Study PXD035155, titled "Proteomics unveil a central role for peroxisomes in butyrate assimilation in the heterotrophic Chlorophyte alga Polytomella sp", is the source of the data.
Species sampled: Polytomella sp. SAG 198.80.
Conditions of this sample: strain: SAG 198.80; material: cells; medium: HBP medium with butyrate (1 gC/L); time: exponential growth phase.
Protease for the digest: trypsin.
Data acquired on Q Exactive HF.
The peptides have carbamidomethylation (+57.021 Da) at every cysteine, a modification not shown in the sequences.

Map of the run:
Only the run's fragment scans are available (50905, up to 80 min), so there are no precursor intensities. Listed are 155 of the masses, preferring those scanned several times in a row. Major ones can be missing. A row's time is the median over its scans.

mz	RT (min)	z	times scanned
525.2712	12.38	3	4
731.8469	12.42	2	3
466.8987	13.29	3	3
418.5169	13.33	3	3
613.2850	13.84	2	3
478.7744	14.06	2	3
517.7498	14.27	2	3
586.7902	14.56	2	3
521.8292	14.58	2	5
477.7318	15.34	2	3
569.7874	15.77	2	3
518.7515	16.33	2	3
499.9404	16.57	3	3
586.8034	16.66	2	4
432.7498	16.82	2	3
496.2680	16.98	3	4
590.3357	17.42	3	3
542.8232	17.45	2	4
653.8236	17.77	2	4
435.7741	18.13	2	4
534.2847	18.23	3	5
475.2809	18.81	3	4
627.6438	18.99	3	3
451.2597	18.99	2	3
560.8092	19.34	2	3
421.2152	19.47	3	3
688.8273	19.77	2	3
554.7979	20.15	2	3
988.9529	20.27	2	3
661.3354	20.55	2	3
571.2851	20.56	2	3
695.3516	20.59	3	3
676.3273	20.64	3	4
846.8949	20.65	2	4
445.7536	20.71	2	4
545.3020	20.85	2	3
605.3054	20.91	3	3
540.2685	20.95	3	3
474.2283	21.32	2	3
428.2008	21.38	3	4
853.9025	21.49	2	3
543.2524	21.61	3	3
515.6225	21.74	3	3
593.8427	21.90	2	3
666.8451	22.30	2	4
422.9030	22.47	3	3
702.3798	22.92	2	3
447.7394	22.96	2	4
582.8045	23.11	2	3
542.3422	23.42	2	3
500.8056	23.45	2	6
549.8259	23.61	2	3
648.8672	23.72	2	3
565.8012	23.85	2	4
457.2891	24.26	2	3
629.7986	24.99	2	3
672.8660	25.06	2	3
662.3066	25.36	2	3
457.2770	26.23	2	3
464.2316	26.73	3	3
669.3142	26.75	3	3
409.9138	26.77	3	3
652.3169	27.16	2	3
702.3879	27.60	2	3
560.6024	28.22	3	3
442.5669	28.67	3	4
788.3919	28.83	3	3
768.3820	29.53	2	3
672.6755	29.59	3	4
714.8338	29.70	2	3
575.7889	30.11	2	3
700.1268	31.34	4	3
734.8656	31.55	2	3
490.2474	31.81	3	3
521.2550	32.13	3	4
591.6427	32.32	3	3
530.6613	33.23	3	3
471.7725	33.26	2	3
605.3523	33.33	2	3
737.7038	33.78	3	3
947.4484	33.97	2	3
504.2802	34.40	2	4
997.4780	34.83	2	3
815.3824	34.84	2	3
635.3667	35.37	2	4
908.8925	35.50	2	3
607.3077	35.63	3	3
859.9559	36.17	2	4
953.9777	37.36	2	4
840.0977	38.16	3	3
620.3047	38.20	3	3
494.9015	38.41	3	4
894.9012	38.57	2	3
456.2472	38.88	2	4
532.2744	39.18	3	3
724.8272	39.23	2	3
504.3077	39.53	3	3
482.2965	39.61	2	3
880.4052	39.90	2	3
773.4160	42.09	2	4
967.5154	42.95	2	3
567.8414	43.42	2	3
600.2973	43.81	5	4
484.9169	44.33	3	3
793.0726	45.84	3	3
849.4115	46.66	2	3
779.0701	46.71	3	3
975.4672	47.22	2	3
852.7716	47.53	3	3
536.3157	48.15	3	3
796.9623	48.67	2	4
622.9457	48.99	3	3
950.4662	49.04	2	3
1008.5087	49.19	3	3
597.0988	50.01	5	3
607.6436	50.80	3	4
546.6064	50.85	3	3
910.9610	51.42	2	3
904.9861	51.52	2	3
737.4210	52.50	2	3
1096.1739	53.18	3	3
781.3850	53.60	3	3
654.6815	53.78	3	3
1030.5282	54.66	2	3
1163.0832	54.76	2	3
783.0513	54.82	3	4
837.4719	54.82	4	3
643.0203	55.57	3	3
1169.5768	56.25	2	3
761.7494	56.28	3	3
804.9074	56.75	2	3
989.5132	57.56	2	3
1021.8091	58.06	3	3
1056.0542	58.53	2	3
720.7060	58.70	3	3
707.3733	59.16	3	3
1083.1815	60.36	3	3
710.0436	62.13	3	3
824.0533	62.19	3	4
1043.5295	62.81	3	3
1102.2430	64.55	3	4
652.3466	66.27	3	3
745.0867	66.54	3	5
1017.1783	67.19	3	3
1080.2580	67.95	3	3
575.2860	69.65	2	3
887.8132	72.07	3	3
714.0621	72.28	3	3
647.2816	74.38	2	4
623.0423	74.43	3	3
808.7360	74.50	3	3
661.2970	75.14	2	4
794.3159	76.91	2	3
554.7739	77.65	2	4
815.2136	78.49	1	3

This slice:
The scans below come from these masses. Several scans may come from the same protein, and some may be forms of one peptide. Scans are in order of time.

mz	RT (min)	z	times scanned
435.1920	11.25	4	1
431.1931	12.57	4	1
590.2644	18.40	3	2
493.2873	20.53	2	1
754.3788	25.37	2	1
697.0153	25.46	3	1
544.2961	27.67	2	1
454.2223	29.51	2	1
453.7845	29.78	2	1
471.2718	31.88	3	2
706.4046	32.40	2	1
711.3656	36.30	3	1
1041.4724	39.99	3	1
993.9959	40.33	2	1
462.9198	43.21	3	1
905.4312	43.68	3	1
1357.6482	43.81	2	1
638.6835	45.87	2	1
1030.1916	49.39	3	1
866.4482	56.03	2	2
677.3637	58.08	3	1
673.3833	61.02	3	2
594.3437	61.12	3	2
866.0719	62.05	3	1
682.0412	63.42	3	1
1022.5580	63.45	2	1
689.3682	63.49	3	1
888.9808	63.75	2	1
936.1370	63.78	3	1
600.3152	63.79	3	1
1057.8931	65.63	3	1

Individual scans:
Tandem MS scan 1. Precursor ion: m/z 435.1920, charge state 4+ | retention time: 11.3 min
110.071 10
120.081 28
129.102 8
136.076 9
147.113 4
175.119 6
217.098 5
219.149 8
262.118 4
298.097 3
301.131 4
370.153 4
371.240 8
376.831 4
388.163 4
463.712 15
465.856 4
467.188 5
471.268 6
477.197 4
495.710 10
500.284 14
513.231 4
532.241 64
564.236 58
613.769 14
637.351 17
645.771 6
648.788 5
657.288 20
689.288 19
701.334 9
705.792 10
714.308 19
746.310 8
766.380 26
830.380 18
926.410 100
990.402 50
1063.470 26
Identified fragments: y1 +R 175.119, y5 701.334, y6 +E 830.380, y7^2 +C 495.710, y8^2 +H 564.236, y9^2 +Y 645.771, y10^2 +S 689.288, y11^2 +N 746.310, y3-CH4SO 371.240, y4-CH4SO 500.284, y6-CH4SO 766.380, y7-CH4SO 926.410, y7-CH4SO^2 463.712, y8-CH4SO 1063.470, y8-CH4SO^2 532.241, y9-CH4SO^2 613.769, y10-CH4SO^2 657.288, y11-CH4SO^2 714.308, a2 219.149, internal-SYH-H2O 370.153, internal-SYH 388.163, Imm-H 110.071, Imm-F 120.081, Imm-Y 136.076
Peptide call: VFNSYHCEHEM[+15.9949]LR
ID confidence: near certain
Lower-ranked matches: none

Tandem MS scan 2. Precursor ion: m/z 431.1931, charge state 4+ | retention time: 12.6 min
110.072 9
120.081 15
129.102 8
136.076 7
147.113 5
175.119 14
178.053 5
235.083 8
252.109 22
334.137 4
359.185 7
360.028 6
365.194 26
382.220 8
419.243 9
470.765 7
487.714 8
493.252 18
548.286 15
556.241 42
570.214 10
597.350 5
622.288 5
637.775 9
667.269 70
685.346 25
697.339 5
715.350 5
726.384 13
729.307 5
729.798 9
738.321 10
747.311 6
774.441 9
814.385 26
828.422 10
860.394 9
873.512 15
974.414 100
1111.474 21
Relative to scan 1, this peptide measures about 16.00 Da lighter. The peaks in common include scan 1's y1. Moved by the same mass, divided by the ion's charge: scan 1's y5 to 685.346, y6 to 814.385, y7^2 to 487.714, y8^2 to 556.241, y9^2 to 637.775.
Identified fragments: y1 +R 175.119, y3 +ML 419.243, y4 +E 548.286, y5 +H 685.346, y6 +E 814.385, y7 +C 974.414, y7^2 487.714, y8 +H 1111.474, y8^2 556.241, y9^2 +Y 637.775, y11^2 +NS 738.321, y11-H2O^2 729.307, y11-NH3^2 729.798, Imm-H 110.072, Imm-F 120.081, Imm-Y 136.076
Peptide call: VFNSYHCEHEMLR
ID confidence: near certain
Lower-ranked matches: none

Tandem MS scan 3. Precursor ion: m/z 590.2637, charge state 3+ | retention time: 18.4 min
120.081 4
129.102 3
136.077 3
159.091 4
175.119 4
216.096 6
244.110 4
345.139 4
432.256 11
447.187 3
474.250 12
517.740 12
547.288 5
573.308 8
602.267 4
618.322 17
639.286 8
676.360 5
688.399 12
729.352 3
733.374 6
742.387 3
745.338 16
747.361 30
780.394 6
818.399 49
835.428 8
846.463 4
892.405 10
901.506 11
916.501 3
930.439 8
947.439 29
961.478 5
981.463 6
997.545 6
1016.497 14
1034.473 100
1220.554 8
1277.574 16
Identified fragments: y1 +R 175.119, y3 +KE 432.256, y4 +D 547.288, y5 +A 618.322, y6 +E 747.361, y7 +A 818.399, y8 +E 947.439, y9 +S 1034.473, y9^2 517.740, y10 +W 1220.554, y11 +G 1277.574, y11^2 639.286, b2 +TN 216.096, b3 +E 345.139, y6-H2O 729.352, y10-NH3^2 602.267, Imm-F 120.081, Imm-W 159.091
Peptide call: TNEFGWSEAEADKER
ID confidence: near certain
Lower-ranked matches: none

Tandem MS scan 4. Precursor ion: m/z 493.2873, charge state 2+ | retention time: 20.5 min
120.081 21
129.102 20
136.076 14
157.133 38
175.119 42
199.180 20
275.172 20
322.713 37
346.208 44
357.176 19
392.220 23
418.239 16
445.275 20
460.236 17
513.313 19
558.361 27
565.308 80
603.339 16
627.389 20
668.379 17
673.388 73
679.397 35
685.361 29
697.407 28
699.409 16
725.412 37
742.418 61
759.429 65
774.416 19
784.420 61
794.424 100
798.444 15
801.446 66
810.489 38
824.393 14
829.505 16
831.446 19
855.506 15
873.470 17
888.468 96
Identified fragments: y3 +AGK 275.172, y4 +A 346.208, y5 +V 445.275, y6 +L 558.361, y7 +D 673.388, y8 +Q 801.446, y1-H2O 129.102, y8-NH3 784.420, y8-H2O^2 392.220, a2 157.133, internal-LQD 357.176
Peptide call: ALQDLVAAGK
ID confidence: near certain
Lower-ranked matches: none

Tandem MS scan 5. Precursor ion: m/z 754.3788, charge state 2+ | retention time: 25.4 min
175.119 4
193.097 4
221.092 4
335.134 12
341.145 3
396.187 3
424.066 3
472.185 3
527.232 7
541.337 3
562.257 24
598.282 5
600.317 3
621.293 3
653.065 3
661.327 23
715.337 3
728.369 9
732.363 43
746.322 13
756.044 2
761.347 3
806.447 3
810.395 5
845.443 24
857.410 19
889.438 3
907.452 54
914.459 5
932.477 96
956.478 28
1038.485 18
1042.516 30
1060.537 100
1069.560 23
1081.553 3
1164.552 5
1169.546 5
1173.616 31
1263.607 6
Identified fragments: y1 +R 175.119, y5 562.257, y6 +V 661.327, y7 +A 732.363, y8 +L 845.443, y9 +S 932.477, y10 +Q 1060.537, y11 +I 1173.616, b2 +GY 221.092, b3 +N 335.134, y7-NH3 715.337, a2 193.097
Peptide call: GYNIQSLAVGNSER
ID confidence: near certain
Lower-ranked matches: none

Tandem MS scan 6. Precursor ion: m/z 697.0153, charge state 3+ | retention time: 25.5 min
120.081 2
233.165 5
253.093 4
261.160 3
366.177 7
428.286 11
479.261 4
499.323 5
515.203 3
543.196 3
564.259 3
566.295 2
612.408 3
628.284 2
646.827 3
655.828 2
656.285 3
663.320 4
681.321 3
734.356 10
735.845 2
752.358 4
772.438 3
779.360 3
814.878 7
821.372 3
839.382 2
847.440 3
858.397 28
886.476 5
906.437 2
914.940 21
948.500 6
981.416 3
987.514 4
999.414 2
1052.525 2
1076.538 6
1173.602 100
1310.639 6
Identified fragments: y4 564.259, y5 +V 663.320, y6 +A 734.356, y7 +I 847.440, y8 +T 948.500, y9 +Q 1076.538, y10 +P 1173.602, y11 +H 1310.639, y11^2 655.828, y12^2 +C 735.845, y14^2 +AS 814.878, y15^2 +S 858.397, y16^2 +I 914.940, b2 +FL 261.160, b7 779.360, y11-H2O^2 646.827, y16-NH3^2 906.437, a2 233.165, Imm-F 120.081
Peptide call: FLISASCHPQTIAVCQTR
ID confidence: near certain
Lower-ranked matches: none

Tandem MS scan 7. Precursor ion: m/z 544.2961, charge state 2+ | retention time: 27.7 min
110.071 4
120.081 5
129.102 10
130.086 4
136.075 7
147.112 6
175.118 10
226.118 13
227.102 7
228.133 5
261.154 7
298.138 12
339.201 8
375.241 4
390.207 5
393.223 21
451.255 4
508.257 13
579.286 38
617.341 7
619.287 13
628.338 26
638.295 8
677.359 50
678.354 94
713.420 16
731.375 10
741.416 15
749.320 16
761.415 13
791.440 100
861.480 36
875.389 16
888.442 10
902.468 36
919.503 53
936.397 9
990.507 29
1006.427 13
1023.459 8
Identified fragments: y1 +R 175.118, y3 +FA 393.223, y5 +AD 579.286, y6 +V 678.354, y7 +I 791.440, y8 +Q 919.503, y8-NH3 902.468, b7-H2O 677.359, internal-PQ 226.118, internal-PQI 339.201, Imm-F 120.081
Peptide call: APQIVADFAR
ID confidence: near certain
Lower-ranked matches: none

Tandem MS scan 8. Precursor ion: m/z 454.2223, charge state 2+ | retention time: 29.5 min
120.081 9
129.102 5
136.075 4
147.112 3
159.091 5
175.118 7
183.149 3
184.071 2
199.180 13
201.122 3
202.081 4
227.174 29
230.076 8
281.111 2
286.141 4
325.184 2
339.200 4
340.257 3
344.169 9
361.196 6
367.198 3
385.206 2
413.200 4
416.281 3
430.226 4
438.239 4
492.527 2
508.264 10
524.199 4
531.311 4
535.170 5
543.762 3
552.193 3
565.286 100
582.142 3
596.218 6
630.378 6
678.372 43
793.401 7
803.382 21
Identified fragments: y1 +R 175.118, y2 +W 361.196, y3 +F 508.264, y4 +G 565.286, y5 +I 678.372, y6 +D 793.401, b2 +ND 230.076, y2-NH3 344.169, a2 202.081, internal-DIG 286.141, Imm-F 120.081, Imm-W 159.091
Peptide call: NDIGFWR
ID confidence: near certain
Lower-ranked matches: none

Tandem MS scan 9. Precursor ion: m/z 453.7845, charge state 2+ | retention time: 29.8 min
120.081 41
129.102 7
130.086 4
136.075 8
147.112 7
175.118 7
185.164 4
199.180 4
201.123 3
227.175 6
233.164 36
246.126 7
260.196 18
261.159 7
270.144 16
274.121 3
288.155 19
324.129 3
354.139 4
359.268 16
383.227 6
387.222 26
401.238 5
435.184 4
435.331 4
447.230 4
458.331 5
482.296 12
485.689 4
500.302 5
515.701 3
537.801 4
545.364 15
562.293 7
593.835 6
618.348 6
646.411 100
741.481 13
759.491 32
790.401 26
Identified fragments: y1 +K 147.112, y2 +L 260.196, y3 +V 359.268, y4 +V 458.331, y5 +S 545.364, y6 +T 646.411, y7 +L 759.491, b2 +FL 261.159, y1-H2O 129.102, y1-NH3 130.086, y7-H2O 741.481, a2 233.164, internal-TSV-H2O 270.144, internal-TSV 288.155, internal-TSVV 387.222, internal-LTSV 401.238, Imm-F 120.081
Peptide call: FLTSVVLK
ID confidence: near certain
Lower-ranked matches: none

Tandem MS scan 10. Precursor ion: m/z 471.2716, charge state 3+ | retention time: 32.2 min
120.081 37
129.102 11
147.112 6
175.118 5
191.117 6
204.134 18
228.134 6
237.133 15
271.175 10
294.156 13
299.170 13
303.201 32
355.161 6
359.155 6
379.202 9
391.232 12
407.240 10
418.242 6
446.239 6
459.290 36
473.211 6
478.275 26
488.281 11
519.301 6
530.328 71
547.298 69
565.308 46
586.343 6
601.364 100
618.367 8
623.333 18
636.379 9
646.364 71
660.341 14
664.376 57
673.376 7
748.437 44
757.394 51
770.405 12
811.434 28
Identified fragments: y1 +K 147.112, y2 +G 204.134, y3 +V 303.201, y5 +GV 459.290, y6 +A 530.328, y7 +A 601.364, y8 +F 748.437, b2 +VH 237.133, b3 +G 294.156, b4 +L 407.240, b5 +A 478.275, b6 +S 565.308, b7 +V 664.376, y1-H2O 129.102, b6-H2O 547.298, b7-H2O 646.364, a7 636.379, internal-AGV 228.134, internal-AAGV 299.170, Imm-F 120.081
Peptide call: VHGLASVFAAGVVGK
ID confidence: near certain
Lower-ranked matches: none

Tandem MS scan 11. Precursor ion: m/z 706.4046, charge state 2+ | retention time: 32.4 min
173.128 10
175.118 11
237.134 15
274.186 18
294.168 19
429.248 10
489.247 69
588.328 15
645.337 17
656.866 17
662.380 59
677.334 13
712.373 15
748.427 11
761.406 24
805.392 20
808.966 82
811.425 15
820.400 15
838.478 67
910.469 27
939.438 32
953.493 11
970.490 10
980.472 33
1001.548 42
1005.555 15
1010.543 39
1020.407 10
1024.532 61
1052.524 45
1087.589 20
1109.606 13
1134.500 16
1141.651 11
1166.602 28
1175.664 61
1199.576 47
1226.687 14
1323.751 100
Identified fragments: y8 748.427, y11 +ASV 1005.555, y13 +GL 1175.664, y13^2 588.328, y14^2 +H 656.866, b2 +VH 237.134, b8 811.425, b10 +AA 953.493, b11 +G 1010.543, b12 +V 1109.606
Peptide call: VHGLASVFAAGVVGK
ID confidence: very likely
Lower-ranked matches: none

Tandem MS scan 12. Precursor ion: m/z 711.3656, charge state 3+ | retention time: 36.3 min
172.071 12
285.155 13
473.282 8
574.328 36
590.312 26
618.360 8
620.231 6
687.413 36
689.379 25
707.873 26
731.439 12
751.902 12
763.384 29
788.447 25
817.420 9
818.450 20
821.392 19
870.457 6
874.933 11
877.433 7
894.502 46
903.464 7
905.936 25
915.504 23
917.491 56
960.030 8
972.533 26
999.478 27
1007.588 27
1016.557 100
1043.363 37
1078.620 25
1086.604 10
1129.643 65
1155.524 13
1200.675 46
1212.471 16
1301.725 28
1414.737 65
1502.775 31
Identified fragments: y5 590.312, y6 +V 689.379, y7 +V 788.447, y8 +E 917.491, y9 +V 1016.557, y10 +I 1129.643, y11 +A 1200.675, y12 +T 1301.725, y15^2 +GGS 751.902, y16^2 +M 817.420, y17^2 +D 874.933, b2 +GN 172.071, b3 +I 285.155
Peptide call: GNIVDMGGSTAIVEVVGKEEK
ID confidence: near certain
Lower-ranked matches: none

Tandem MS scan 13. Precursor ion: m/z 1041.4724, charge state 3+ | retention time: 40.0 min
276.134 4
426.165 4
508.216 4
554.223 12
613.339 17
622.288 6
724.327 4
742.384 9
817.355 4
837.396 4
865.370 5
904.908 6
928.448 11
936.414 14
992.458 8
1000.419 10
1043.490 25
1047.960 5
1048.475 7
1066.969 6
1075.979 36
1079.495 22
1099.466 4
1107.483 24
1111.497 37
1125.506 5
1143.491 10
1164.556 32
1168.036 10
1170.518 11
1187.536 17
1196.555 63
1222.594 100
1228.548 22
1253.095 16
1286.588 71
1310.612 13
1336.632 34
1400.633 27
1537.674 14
Identified fragments: y23^2 1286.588, b12 1187.536, y21-NH3^2 1168.036
Peptide call: FGVPM[+15.9949]GYGGPHAGFLACCDDHKRLMPGR selected as M+3
ID confidence: toss-up
Lower-ranked matches: FGVPMGYGGPHAGFLACCDDHKRLM[+15.9949]PGR selected as M+3 (long shot)
Too few site-determining ions to place the modification firmly.

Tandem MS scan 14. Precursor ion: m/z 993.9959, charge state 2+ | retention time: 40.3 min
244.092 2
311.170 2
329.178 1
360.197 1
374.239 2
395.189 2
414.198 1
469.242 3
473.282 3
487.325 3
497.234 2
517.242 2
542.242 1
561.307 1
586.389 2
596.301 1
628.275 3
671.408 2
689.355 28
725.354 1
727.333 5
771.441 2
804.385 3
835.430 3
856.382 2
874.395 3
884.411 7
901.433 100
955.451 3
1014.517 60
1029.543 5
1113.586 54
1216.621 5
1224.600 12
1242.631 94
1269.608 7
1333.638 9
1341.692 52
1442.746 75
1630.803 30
Identified fragments: y3 +ANR 360.197, y4 +I 473.282, y6 +SE 689.355, y7 +D 804.385, y8 +P 901.433, y9 +L 1014.517, y10 +V 1113.586, y11 +E 1242.631, y12 +V 1341.692, y13 +T 1442.746, y15 +GM 1630.803, b3 +ADG 244.092, b5 +LG 414.198, b9 874.395, y8-NH3 884.411, b7-H2O 628.275, b9-H2O 856.382, b10-H2O 955.451, internal-PDSEI 542.242
Peptide call: ADGLGMTVEVLPDSEIANR
ID confidence: near certain
Lower-ranked matches: none

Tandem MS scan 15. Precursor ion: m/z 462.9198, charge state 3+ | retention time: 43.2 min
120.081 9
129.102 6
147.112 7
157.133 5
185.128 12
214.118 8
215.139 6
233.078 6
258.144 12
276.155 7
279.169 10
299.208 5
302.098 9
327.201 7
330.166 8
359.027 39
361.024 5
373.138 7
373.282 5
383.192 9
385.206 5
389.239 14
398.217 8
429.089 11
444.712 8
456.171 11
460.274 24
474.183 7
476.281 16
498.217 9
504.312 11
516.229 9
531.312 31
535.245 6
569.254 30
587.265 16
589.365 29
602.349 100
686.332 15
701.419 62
Identified fragments: y1 +K 147.112, y2 +E 276.155, y3 +L 389.239, y4 +A 460.274, y5 +A 531.312, y6 +A 602.349, y7 +V 701.419, b2 +TL 215.139, b3 +D 330.166, b5 +AD 516.229, b6 +A 587.265, b7 +V 686.332, y1-H2O 129.102, y2-H2O 258.144, b4-H2O 383.192, b5-H2O 498.217, b6-H2O 569.254, internal-AL-CO 157.133, internal-AL 185.128, internal-AAA 214.118, internal-DAD 302.098, internal-AAAL 327.201, internal-DAVV 385.206
Peptide call: TLDADAVVAAALEK
ID confidence: near certain
Lower-ranked matches: none

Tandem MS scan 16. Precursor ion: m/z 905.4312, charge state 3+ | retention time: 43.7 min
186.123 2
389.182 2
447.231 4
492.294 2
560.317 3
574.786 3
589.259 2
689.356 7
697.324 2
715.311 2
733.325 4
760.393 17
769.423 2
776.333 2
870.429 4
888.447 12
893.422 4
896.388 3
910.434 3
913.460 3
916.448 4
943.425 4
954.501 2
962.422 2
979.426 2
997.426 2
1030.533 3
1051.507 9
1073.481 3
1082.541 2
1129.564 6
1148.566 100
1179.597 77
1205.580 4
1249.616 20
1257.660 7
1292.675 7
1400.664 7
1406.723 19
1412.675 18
Identified fragments: y4 447.231, y5 +I 560.317, y6 +E 689.356, y7 +A 760.393, y8 +Q 888.447, y9 +Y 1051.507, y10 +P 1148.566, y10^2 574.786, y11 +T 1249.616, y12 +Y 1412.675, b8 910.434, b8-NH3 893.422, a2 186.123, internal-PYQ 389.182, internal-PYQAE 589.259, internal-PGWYTQ 733.325
Peptide call: NVLENPGWYTQYTPYQAEISQGR
ID confidence: very likely
Lower-ranked matches: none

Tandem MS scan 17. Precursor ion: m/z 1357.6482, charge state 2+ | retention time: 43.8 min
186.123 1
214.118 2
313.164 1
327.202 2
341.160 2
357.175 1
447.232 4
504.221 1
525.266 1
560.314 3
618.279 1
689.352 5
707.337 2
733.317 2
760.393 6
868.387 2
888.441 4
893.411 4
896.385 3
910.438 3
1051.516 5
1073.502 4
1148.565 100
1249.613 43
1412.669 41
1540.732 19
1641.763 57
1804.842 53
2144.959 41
Same neutral mass as scan 16, at another charge and at about the same time. The peaks in common include that scan's y5, y6, y7, y8, y9, y10, y11 and y12.
Identified fragments: y4 447.232, y5 +I 560.314, y6 +E 689.352, y7 +A 760.393, y8 +Q 888.441, y9 +Y 1051.516, y10 +P 1148.565, y11 +T 1249.613, y12 +Y 1412.669, y13 +Q 1540.732, y14 +T 1641.763, y15 +Y 1804.842, b2 +NV 214.118, b3 +L 327.202, b8 910.438, b9 +Y 1073.502, b7-NH3 707.337, b8-NH3 893.411, a2 186.123, internal-PGW 341.160, internal-LEN 357.175, internal-PGWY 504.221
Peptide call: NVLENPGWYTQYTPYQAEISQGR
ID confidence: near certain
Lower-ranked matches: none

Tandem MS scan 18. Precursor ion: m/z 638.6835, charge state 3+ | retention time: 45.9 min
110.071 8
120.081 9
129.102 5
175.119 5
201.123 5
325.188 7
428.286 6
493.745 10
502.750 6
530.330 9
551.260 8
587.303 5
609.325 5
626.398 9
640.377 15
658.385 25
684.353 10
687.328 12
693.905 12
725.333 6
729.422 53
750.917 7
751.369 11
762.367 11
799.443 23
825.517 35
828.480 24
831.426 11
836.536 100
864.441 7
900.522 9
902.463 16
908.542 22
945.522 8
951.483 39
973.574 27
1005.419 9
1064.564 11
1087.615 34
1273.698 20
Identified fragments: y1 +R 175.119, y5 626.398, y7 +PI 836.536, y10 +WNH 1273.698, y11^2 +L 693.905, y12^2 +N 750.917, y13^2 +P 799.443, internal-LPN 325.188, internal-PNLWNH 762.367, Imm-H 110.071
Peptide call: SDLPNLWNHPILLQPR selected as M+1
ID confidence: very likely
Lower-ranked matches: none

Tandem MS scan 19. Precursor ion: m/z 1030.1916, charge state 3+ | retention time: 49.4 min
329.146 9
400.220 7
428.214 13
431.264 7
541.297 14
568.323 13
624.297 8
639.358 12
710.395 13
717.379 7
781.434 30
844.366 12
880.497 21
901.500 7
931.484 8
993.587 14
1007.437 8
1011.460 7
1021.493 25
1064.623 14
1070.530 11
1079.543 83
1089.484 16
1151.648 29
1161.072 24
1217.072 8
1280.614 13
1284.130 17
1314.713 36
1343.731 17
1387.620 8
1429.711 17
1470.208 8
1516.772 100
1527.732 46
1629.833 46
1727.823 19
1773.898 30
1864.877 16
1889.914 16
Identified fragments: y5 431.264, y6 +H 568.323, y7 +A 639.358, y8 +A 710.395, y9 +A 781.434, y10 +V 880.497, y11 +L 993.587, y12 +A 1064.623, y13 +S 1151.648, y14 +Y 1314.713, y16 +SD 1516.772, y19 +GSI 1773.898, y23^2 1079.543, y24^2 +Y 1161.072, b4 329.146, b5 +V 428.214, b6 +L 541.297, b9 +VQY 931.484, y23-H2O^2 1070.530, a5 400.220
Peptide call: DVGGVLVQYPATDGSISDYSALVAAAHGVGAK
ID confidence: near certain
Lower-ranked matches: none

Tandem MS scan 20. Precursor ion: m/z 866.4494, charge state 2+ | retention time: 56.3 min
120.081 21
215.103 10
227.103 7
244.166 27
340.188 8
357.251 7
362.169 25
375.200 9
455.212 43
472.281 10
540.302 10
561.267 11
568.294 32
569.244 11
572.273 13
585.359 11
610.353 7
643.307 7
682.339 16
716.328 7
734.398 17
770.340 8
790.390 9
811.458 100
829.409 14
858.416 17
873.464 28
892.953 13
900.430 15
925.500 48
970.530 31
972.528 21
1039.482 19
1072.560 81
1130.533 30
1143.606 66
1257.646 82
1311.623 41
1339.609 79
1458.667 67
Identified fragments: -
Peptide call: no peptide assigned

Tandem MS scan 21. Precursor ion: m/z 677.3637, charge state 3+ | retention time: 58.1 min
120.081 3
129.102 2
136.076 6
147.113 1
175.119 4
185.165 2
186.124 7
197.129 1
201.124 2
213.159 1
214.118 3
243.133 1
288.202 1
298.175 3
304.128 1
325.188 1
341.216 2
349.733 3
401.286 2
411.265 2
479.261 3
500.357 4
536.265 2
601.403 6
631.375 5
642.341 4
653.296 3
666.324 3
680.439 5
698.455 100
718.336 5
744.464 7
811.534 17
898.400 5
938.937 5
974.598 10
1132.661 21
Identified fragments: y1 +R 175.119, y2 +L 288.202, y3 +I 401.286, y4 +V 500.357, y5 +T 601.403, y6 +P 698.455, y6^2 349.733, y7 +L 811.534, y8 +Y 974.598, y10 +GT 1132.661, b2 +NV 214.118, b8 898.400, y6-H2O 680.439, y6-NH3^2 341.216, a2 186.124, internal-VI-CO 185.165, internal-TV 201.124, internal-VI 213.159, internal-PTV 298.175, Imm-Y 136.076
Peptide call: NVIGMGYYGTYLPTVILR
ID confidence: near certain
Lower-ranked matches: none

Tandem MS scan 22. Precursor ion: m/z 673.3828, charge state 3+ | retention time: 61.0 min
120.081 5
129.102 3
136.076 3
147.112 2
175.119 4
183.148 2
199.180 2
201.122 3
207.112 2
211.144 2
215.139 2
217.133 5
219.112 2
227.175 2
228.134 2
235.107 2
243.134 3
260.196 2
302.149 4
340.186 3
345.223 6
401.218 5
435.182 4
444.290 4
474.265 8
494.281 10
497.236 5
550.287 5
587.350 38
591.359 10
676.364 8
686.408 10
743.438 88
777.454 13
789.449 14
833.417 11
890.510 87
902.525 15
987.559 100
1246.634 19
Identified fragments: y1 +R 175.119, y3 +VA 345.223, y4 +E 474.265, y5 +L 587.350, y7 +GV 743.438, y8 +F 890.510, y9 +P 987.559, y9^2 494.281, b6 676.364, b7 +L 789.449, b8 +L 902.525, y10-NH3^2 550.287, internal-LL-CO 199.180, internal-LE-CO 215.139, internal-AF 219.112, internal-LL 227.175, internal-LE 243.134, internal-PFG 302.149, internal-LEP 340.186, internal-PFGV 401.218, Imm-F 120.081
Peptide call: LKAFTDLLEPFGVLEVAR
ID confidence: near certain
Lower-ranked matches: none

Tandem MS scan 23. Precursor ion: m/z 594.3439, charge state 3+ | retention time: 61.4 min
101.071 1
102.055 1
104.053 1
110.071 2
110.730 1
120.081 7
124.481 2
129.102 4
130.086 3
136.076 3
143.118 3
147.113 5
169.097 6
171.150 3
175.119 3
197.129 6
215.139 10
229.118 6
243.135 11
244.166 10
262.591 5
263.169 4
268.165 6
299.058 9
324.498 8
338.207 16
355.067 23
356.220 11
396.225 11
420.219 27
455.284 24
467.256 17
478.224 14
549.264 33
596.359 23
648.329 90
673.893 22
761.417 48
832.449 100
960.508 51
Identified fragments: y1 +R 175.119, y4 +STG 420.219, y5 +E 549.264, y6 +V 648.329, y7 +I 761.417, y8 +A 832.449, y9 +Q 960.508, b2 +EL 243.135, b3 +L 356.220, b4 +V 455.284, b3-H2O 338.207, a1 102.055, a2 215.139, internal-PA 169.097, internal-VP 197.129, internal-VE 229.118, internal-VPA 268.165, internal-PAVQ 396.225, Imm-Q 101.071
Peptide call: ELLVVPAVQAIVESTGR
ID confidence: near certain
Lower-ranked matches: none

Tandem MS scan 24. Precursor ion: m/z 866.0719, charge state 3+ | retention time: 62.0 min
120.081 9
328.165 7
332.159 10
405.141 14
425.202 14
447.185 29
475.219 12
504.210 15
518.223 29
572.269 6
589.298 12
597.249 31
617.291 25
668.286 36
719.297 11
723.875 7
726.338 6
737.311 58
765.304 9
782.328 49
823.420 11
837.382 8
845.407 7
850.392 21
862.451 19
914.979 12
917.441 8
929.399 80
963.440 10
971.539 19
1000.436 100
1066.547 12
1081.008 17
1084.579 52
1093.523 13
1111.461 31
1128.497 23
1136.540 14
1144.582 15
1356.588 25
Identified fragments: -
Peptide call: no reliable match

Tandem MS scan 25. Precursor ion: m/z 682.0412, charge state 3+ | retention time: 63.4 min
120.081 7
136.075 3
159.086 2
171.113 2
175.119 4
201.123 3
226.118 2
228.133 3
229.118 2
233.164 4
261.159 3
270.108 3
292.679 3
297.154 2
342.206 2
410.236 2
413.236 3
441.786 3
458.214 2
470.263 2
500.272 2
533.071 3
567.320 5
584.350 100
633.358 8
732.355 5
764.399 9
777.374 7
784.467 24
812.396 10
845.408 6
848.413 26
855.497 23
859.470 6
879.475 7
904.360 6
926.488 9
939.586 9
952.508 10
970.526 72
Identified fragments: y1 +R 175.119, y5 584.350, y5^2 292.679, y7 +TV 784.467, y8 +A 855.497, y9 +D 970.526, b2 +VA 171.113, b3 +G 228.133, b8 777.374, b9 +A 848.413, y5-NH3 567.320, y9-H2O 952.508, internal-SL 201.123, internal-PQ 226.118, internal-LD 229.118, internal-PQA 297.154, internal-PQAI 410.236, internal-LDAL 413.236, Imm-F 120.081
Peptide call: VAGFSSLDALIDATVPQAIR
ID confidence: very likely
Lower-ranked matches: none

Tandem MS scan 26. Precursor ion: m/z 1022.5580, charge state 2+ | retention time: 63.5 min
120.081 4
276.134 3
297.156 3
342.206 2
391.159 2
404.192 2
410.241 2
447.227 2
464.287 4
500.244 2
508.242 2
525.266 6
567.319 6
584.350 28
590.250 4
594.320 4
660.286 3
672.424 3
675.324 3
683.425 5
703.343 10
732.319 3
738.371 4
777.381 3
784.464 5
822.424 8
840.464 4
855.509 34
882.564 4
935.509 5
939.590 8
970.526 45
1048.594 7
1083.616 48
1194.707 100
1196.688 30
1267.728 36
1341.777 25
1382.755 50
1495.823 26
Same neutral mass as scan 25, at another charge and at about the same time. The peaks in common include scan 25's b8, y5, y7, y8 and y9.
Identified fragments: y5 584.350, y6 +V 683.425, y7 +T 784.464, y8 +A 855.509, y9 +D 970.526, y10 +I 1083.616, y11 +L 1196.688, y12 +A 1267.728, y13 +D 1382.755, y14 +L 1495.823, b8 777.381, y5-NH3 567.319, internal-AGF 276.134, internal-PQA 297.156, internal-PQAI 410.241, Imm-F 120.081
Peptide call: VAGFSSLDALIDATVPQAIR
ID confidence: near certain
Lower-ranked matches: none

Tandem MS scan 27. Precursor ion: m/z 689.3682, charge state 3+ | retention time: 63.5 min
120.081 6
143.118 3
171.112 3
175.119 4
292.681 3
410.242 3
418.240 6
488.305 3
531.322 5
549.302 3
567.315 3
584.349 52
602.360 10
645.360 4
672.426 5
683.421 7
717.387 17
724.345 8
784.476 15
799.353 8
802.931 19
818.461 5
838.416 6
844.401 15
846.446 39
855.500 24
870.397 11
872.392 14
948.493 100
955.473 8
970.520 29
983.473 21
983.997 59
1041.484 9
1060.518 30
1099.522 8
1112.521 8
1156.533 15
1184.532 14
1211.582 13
Compared with scan 25, this peptide measures about 21.98 Da heavier. The peaks in common include that scan's b2, y1, y5, y5^2, y7, y8 and y9. Shifted by that mass: scan 25's b8 to 799.353, b9 to 870.397.
Identified fragments: y1 +R 175.119, y5 584.349, y5^2 292.681, y6 +V 683.421, y7 +T 784.476, y8 +A 855.500, y9 +D 970.520, y15^2 802.931, y16^2 +S 846.446, y18^2 +GF 948.493, y19^2 +A 983.997, b2 +VA 171.112, b8 799.353, b9 +A 870.397, b10 +L 983.473, b12 +ID 1211.582, y5-NH3 567.315, a2 143.118, Imm-F 120.081
Peptide call: VAGFSSLDALIDATVPQAIR with a sodium ion in place of a proton (+21.982 Da) (unlocalised)
ID confidence: very likely
Lower-ranked matches: none

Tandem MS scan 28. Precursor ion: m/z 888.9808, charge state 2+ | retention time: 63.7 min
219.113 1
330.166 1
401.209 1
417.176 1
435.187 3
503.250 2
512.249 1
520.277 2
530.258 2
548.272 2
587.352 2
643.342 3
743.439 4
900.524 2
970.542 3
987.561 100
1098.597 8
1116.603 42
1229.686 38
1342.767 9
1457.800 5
Compared with scan 22, the neutral mass is about 241.18 Da lighter. Recurring here: that scan's y5, y7 and y9. Shifted by that mass: scan 22's b6 to 435.187 (b4 here), b7 to 548.272 (b5 here).
Identified fragments: y5 587.352, y7 +GV 743.439, y9 +PF 987.561, y10 +E 1116.603, y11 +L 1229.686, y12 +L 1342.767, y13 +D 1457.800, b2 +AF 219.113, b4 +TD 435.187, b5 +L 548.272, y9-NH3 970.542, y10-H2O 1098.597, b4-H2O 417.176, b5-H2O 530.258, b6-H2O 643.342, a5 520.277, internal-TDL 330.166
Peptide call: AFTDLLEPFGVLEVAR
ID confidence: near certain
Lower-ranked matches: none

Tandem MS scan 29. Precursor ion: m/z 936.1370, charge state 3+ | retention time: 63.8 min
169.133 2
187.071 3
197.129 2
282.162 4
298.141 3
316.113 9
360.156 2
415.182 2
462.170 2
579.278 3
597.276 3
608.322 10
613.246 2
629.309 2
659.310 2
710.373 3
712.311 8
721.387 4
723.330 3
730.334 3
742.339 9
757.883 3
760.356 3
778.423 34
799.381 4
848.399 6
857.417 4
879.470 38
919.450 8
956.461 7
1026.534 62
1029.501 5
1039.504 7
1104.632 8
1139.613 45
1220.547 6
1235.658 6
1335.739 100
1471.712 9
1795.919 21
Identified fragments: y5 608.322, y6 +L 721.387, y7 +G 778.423, y8 +T 879.470, y9 +F 1026.534, y10 +L 1139.613, y12 +PV 1335.739, y16 1795.919, b2 +GE 187.071, b3 +E 316.113, b4 +V 415.182, b7 +PEA 712.311, y13-NH3^2 710.373, internal-VP-CO 169.133, internal-VP 197.129, internal-PEA 298.141, internal-PDF 360.156
Peptide call: GEEVPEAPTTPDFTPVLFTGLFQSAR
ID confidence: very likely
Lower-ranked matches: none

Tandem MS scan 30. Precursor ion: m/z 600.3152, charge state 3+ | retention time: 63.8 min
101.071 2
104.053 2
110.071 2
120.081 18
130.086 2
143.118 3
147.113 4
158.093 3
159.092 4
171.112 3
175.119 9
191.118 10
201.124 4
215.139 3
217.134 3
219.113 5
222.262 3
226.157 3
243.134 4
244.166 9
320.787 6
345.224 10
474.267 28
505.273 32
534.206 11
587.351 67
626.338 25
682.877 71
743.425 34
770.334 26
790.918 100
Identified fragments: y1 +R 175.119, y3 +VA 345.224, y4 +E 474.267, y5 +L 587.351, y11^2 626.338, y12^2 +L 682.877, y14^2 +TD 790.918, b2 +AF 219.113, y1-NH3 158.093, a2 191.118, internal-VA-CO 143.118, internal-VA 171.112, internal-LE-CO 215.139, internal-LE 243.134, Imm-F 120.081
Peptide call: AFTDLLEPFGVLEVAR and a sodium ion in place of a proton (+21.982 Da), position not fixed by the fragments
ID confidence: toss-up
Lower-ranked matches: none

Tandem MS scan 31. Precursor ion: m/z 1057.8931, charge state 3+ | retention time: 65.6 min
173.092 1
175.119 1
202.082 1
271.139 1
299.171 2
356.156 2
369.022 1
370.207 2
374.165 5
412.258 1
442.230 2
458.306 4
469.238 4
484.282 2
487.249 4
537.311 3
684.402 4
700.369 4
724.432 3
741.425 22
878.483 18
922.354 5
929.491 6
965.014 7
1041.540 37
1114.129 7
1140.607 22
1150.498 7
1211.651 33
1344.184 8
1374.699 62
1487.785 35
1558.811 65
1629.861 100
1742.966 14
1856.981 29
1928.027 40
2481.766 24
Identified fragments: y1 +R 175.119, y4 +GLL 458.306, y6 +PE 684.402, y7 +G 741.425, y8 +H 878.483, y9 +Y 1041.540, y10 +V 1140.607, y11 +A 1211.651, y12 +Y 1374.699, y13 +L 1487.785, y14 +A 1558.811, y15 +A 1629.861, y16 +I 1742.966, y17 +N 1856.981, y18 +A 1928.027, b2 +AT 173.092, b4 +SN 374.165, b5 +I 487.249, b4-H2O 356.156, b5-H2O 469.238, internal-SN 202.082, internal-AQA 271.139, internal-LAN 299.171, internal-ANIA 370.207
Peptide call: ATSNICTAQALLANIAALYAVYHGPEGLLR
ID confidence: near certain
Lower-ranked matches: none

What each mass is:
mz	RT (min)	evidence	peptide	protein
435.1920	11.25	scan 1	VFNSYHCEHEM[+15.9949]LR	Glycine cleavage system P-protein N-terminal domain-containing protein (A0A7S0VS26)
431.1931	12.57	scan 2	VFNSYHCEHEMLR	Glycine cleavage system P-protein N-terminal domain-containing protein (A0A7S0VS26)
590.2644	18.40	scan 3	TNEFGWSEAEADKER	Cleft lip and palate associated transmembrane protein (A0A7S0YSI7)
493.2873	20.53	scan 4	ALQDLVAAGK	NADP-dependent oxidoreductase domain-containing protein (A0A7S0VKS4)
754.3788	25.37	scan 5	GYNIQSLAVGNSER	Acetolactate synthase small subunit (A6XGU4)
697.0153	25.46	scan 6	FLISASCHPQTIAVCQTR	Glycine cleavage system P-protein N-terminal domain-containing protein (A0A7S0VS26)
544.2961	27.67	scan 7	APQIVADFAR	tRNA (guanine(26)-N(2))-dimethyltransferase (A0A7S0UWQ1)
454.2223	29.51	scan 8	NDIGFWR	Cleft lip and palate associated transmembrane protein (A0A7S0YSI7)
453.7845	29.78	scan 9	FLTSVVLK	Mitochondrial carrier protein (A0A7S0YRZ3)
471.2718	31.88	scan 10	VHGLASVFAAGVVGK	Glycine cleavage system P-protein N-terminal domain-containing protein (A0A7S0VS26)
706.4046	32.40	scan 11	VHGLASVFAAGVVGK	Glycine cleavage system P-protein N-terminal domain-containing protein (A0A7S0VS26)
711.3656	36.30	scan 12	GNIVDMGGSTAIVEVVGKEEK	Acetolactate synthase small subunit (A6XGU4)
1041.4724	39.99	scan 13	FGVPM[+15.9949]GYGGPHAGFLACCDDHKRLMPGR selected as M+3 (only a guess)	Glycine cleavage system P-protein N-terminal domain-containing protein (A0A7S0VS26), if the peptide is right
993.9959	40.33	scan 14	ADGLGMTVEVLPDSEIANR	Glycine cleavage system P-protein N-terminal domain-containing protein (A0A7S0VS26)
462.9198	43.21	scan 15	TLDADAVVAAALEK	Glycine cleavage system P-protein N-terminal domain-containing protein (A0A7S0VS26)
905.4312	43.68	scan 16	NVLENPGWYTQYTPYQAEISQGR	Glycine cleavage system P-protein N-terminal domain-containing protein (A0A7S0VS26)
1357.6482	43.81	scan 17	NVLENPGWYTQYTPYQAEISQGR	Glycine cleavage system P-protein N-terminal domain-containing protein (A0A7S0VS26)
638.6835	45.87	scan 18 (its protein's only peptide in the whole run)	SDLPNLWNHPILLQPR selected as M+1	TBCC domain-containing protein 1 (A0A7S0V4B7) (rests on one peptide)
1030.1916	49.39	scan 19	DVGGVLVQYPATDGSISDYSALVAAAHGVGAK	Glycine cleavage system P-protein N-terminal domain-containing protein (A0A7S0VS26)
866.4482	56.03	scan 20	unlabelled	-
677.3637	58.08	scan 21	NVIGMGYYGTYLPTVILR	Glycine cleavage system P-protein N-terminal domain-containing protein (A0A7S0VS26)
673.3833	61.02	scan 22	LKAFTDLLEPFGVLEVAR	Acetolactate synthase small subunit (A6XGU4)
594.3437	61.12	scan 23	ELLVVPAVQAIVESTGR	NADP-dependent oxidoreductase domain-containing protein (A0A7S0VKS4)
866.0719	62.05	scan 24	unlabelled	-
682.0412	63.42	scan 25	VAGFSSLDALIDATVPQAIR	Glycine cleavage system P-protein N-terminal domain-containing protein (A0A7S0VS26)
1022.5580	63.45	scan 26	VAGFSSLDALIDATVPQAIR	Glycine cleavage system P-protein N-terminal domain-containing protein (A0A7S0VS26)
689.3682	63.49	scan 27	VAGFSSLDALIDATVPQAIR + a sodium ion in place of a proton (+21.982 Da) (site open)	Glycine cleavage system P-protein N-terminal domain-containing protein (A0A7S0VS26)
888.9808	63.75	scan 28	AFTDLLEPFGVLEVAR	Acetolactate synthase small subunit (A6XGU4)
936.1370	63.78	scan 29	GEEVPEAPTTPDFTPVLFTGLFQSAR	Uncharacterized protein (A0A7S0YKC3)
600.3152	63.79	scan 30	AFTDLLEPFGVLEVAR + a sodium ion in place of a proton (+21.982 Da) (site open) (only a guess)	Acetolactate synthase small subunit (A6XGU4), if the peptide is right
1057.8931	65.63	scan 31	ATSNICTAQALLANIAALYAVYHGPEGLLR	Glycine cleavage system P-protein N-terminal domain-containing protein (A0A7S0VS26)

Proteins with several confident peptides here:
- Scans 1, 2, 6, 10, 11, 14, 15, 16, 17, 19, 21, 25, 26, 27 and 31: 10 peptides of Glycine cleavage system P-protein N-terminal domain-containing protein (PPAR00522_LOCUS19934, A0A7S0VS26, Polytomella parva). These scans cover residues 123-142, 177-217, 266-302, 306-337, 425-454, 459-473, 515-528 and 612-624 of its 732 residues. Scan 13 may belong here too.
- Scans 3 and 8: 2 peptides of Cleft lip and palate associated transmembrane protein (PPAR00522_LOCUS17944, A0A7S0YSI7, Polytomella parva). These scans cover residues 347-353 and 559-573 of its 620 residues.
- Scans 4 and 23: 2 peptides of NADP-dependent oxidoreductase domain-containing protein (PPAR00522_LOCUS21660, A0A7S0VKS4, Polytomella parva). These scans cover residues 222-231 and 309-325 of its 429 residues.
- Scans 5, 12, 22 and 28: 4 peptides of Acetolactate synthase small subunit (A6XGU4, Polytomella parva). These scans cover residues 11-24 and 94-132 of its 158 residues. Scan 30 may belong here too.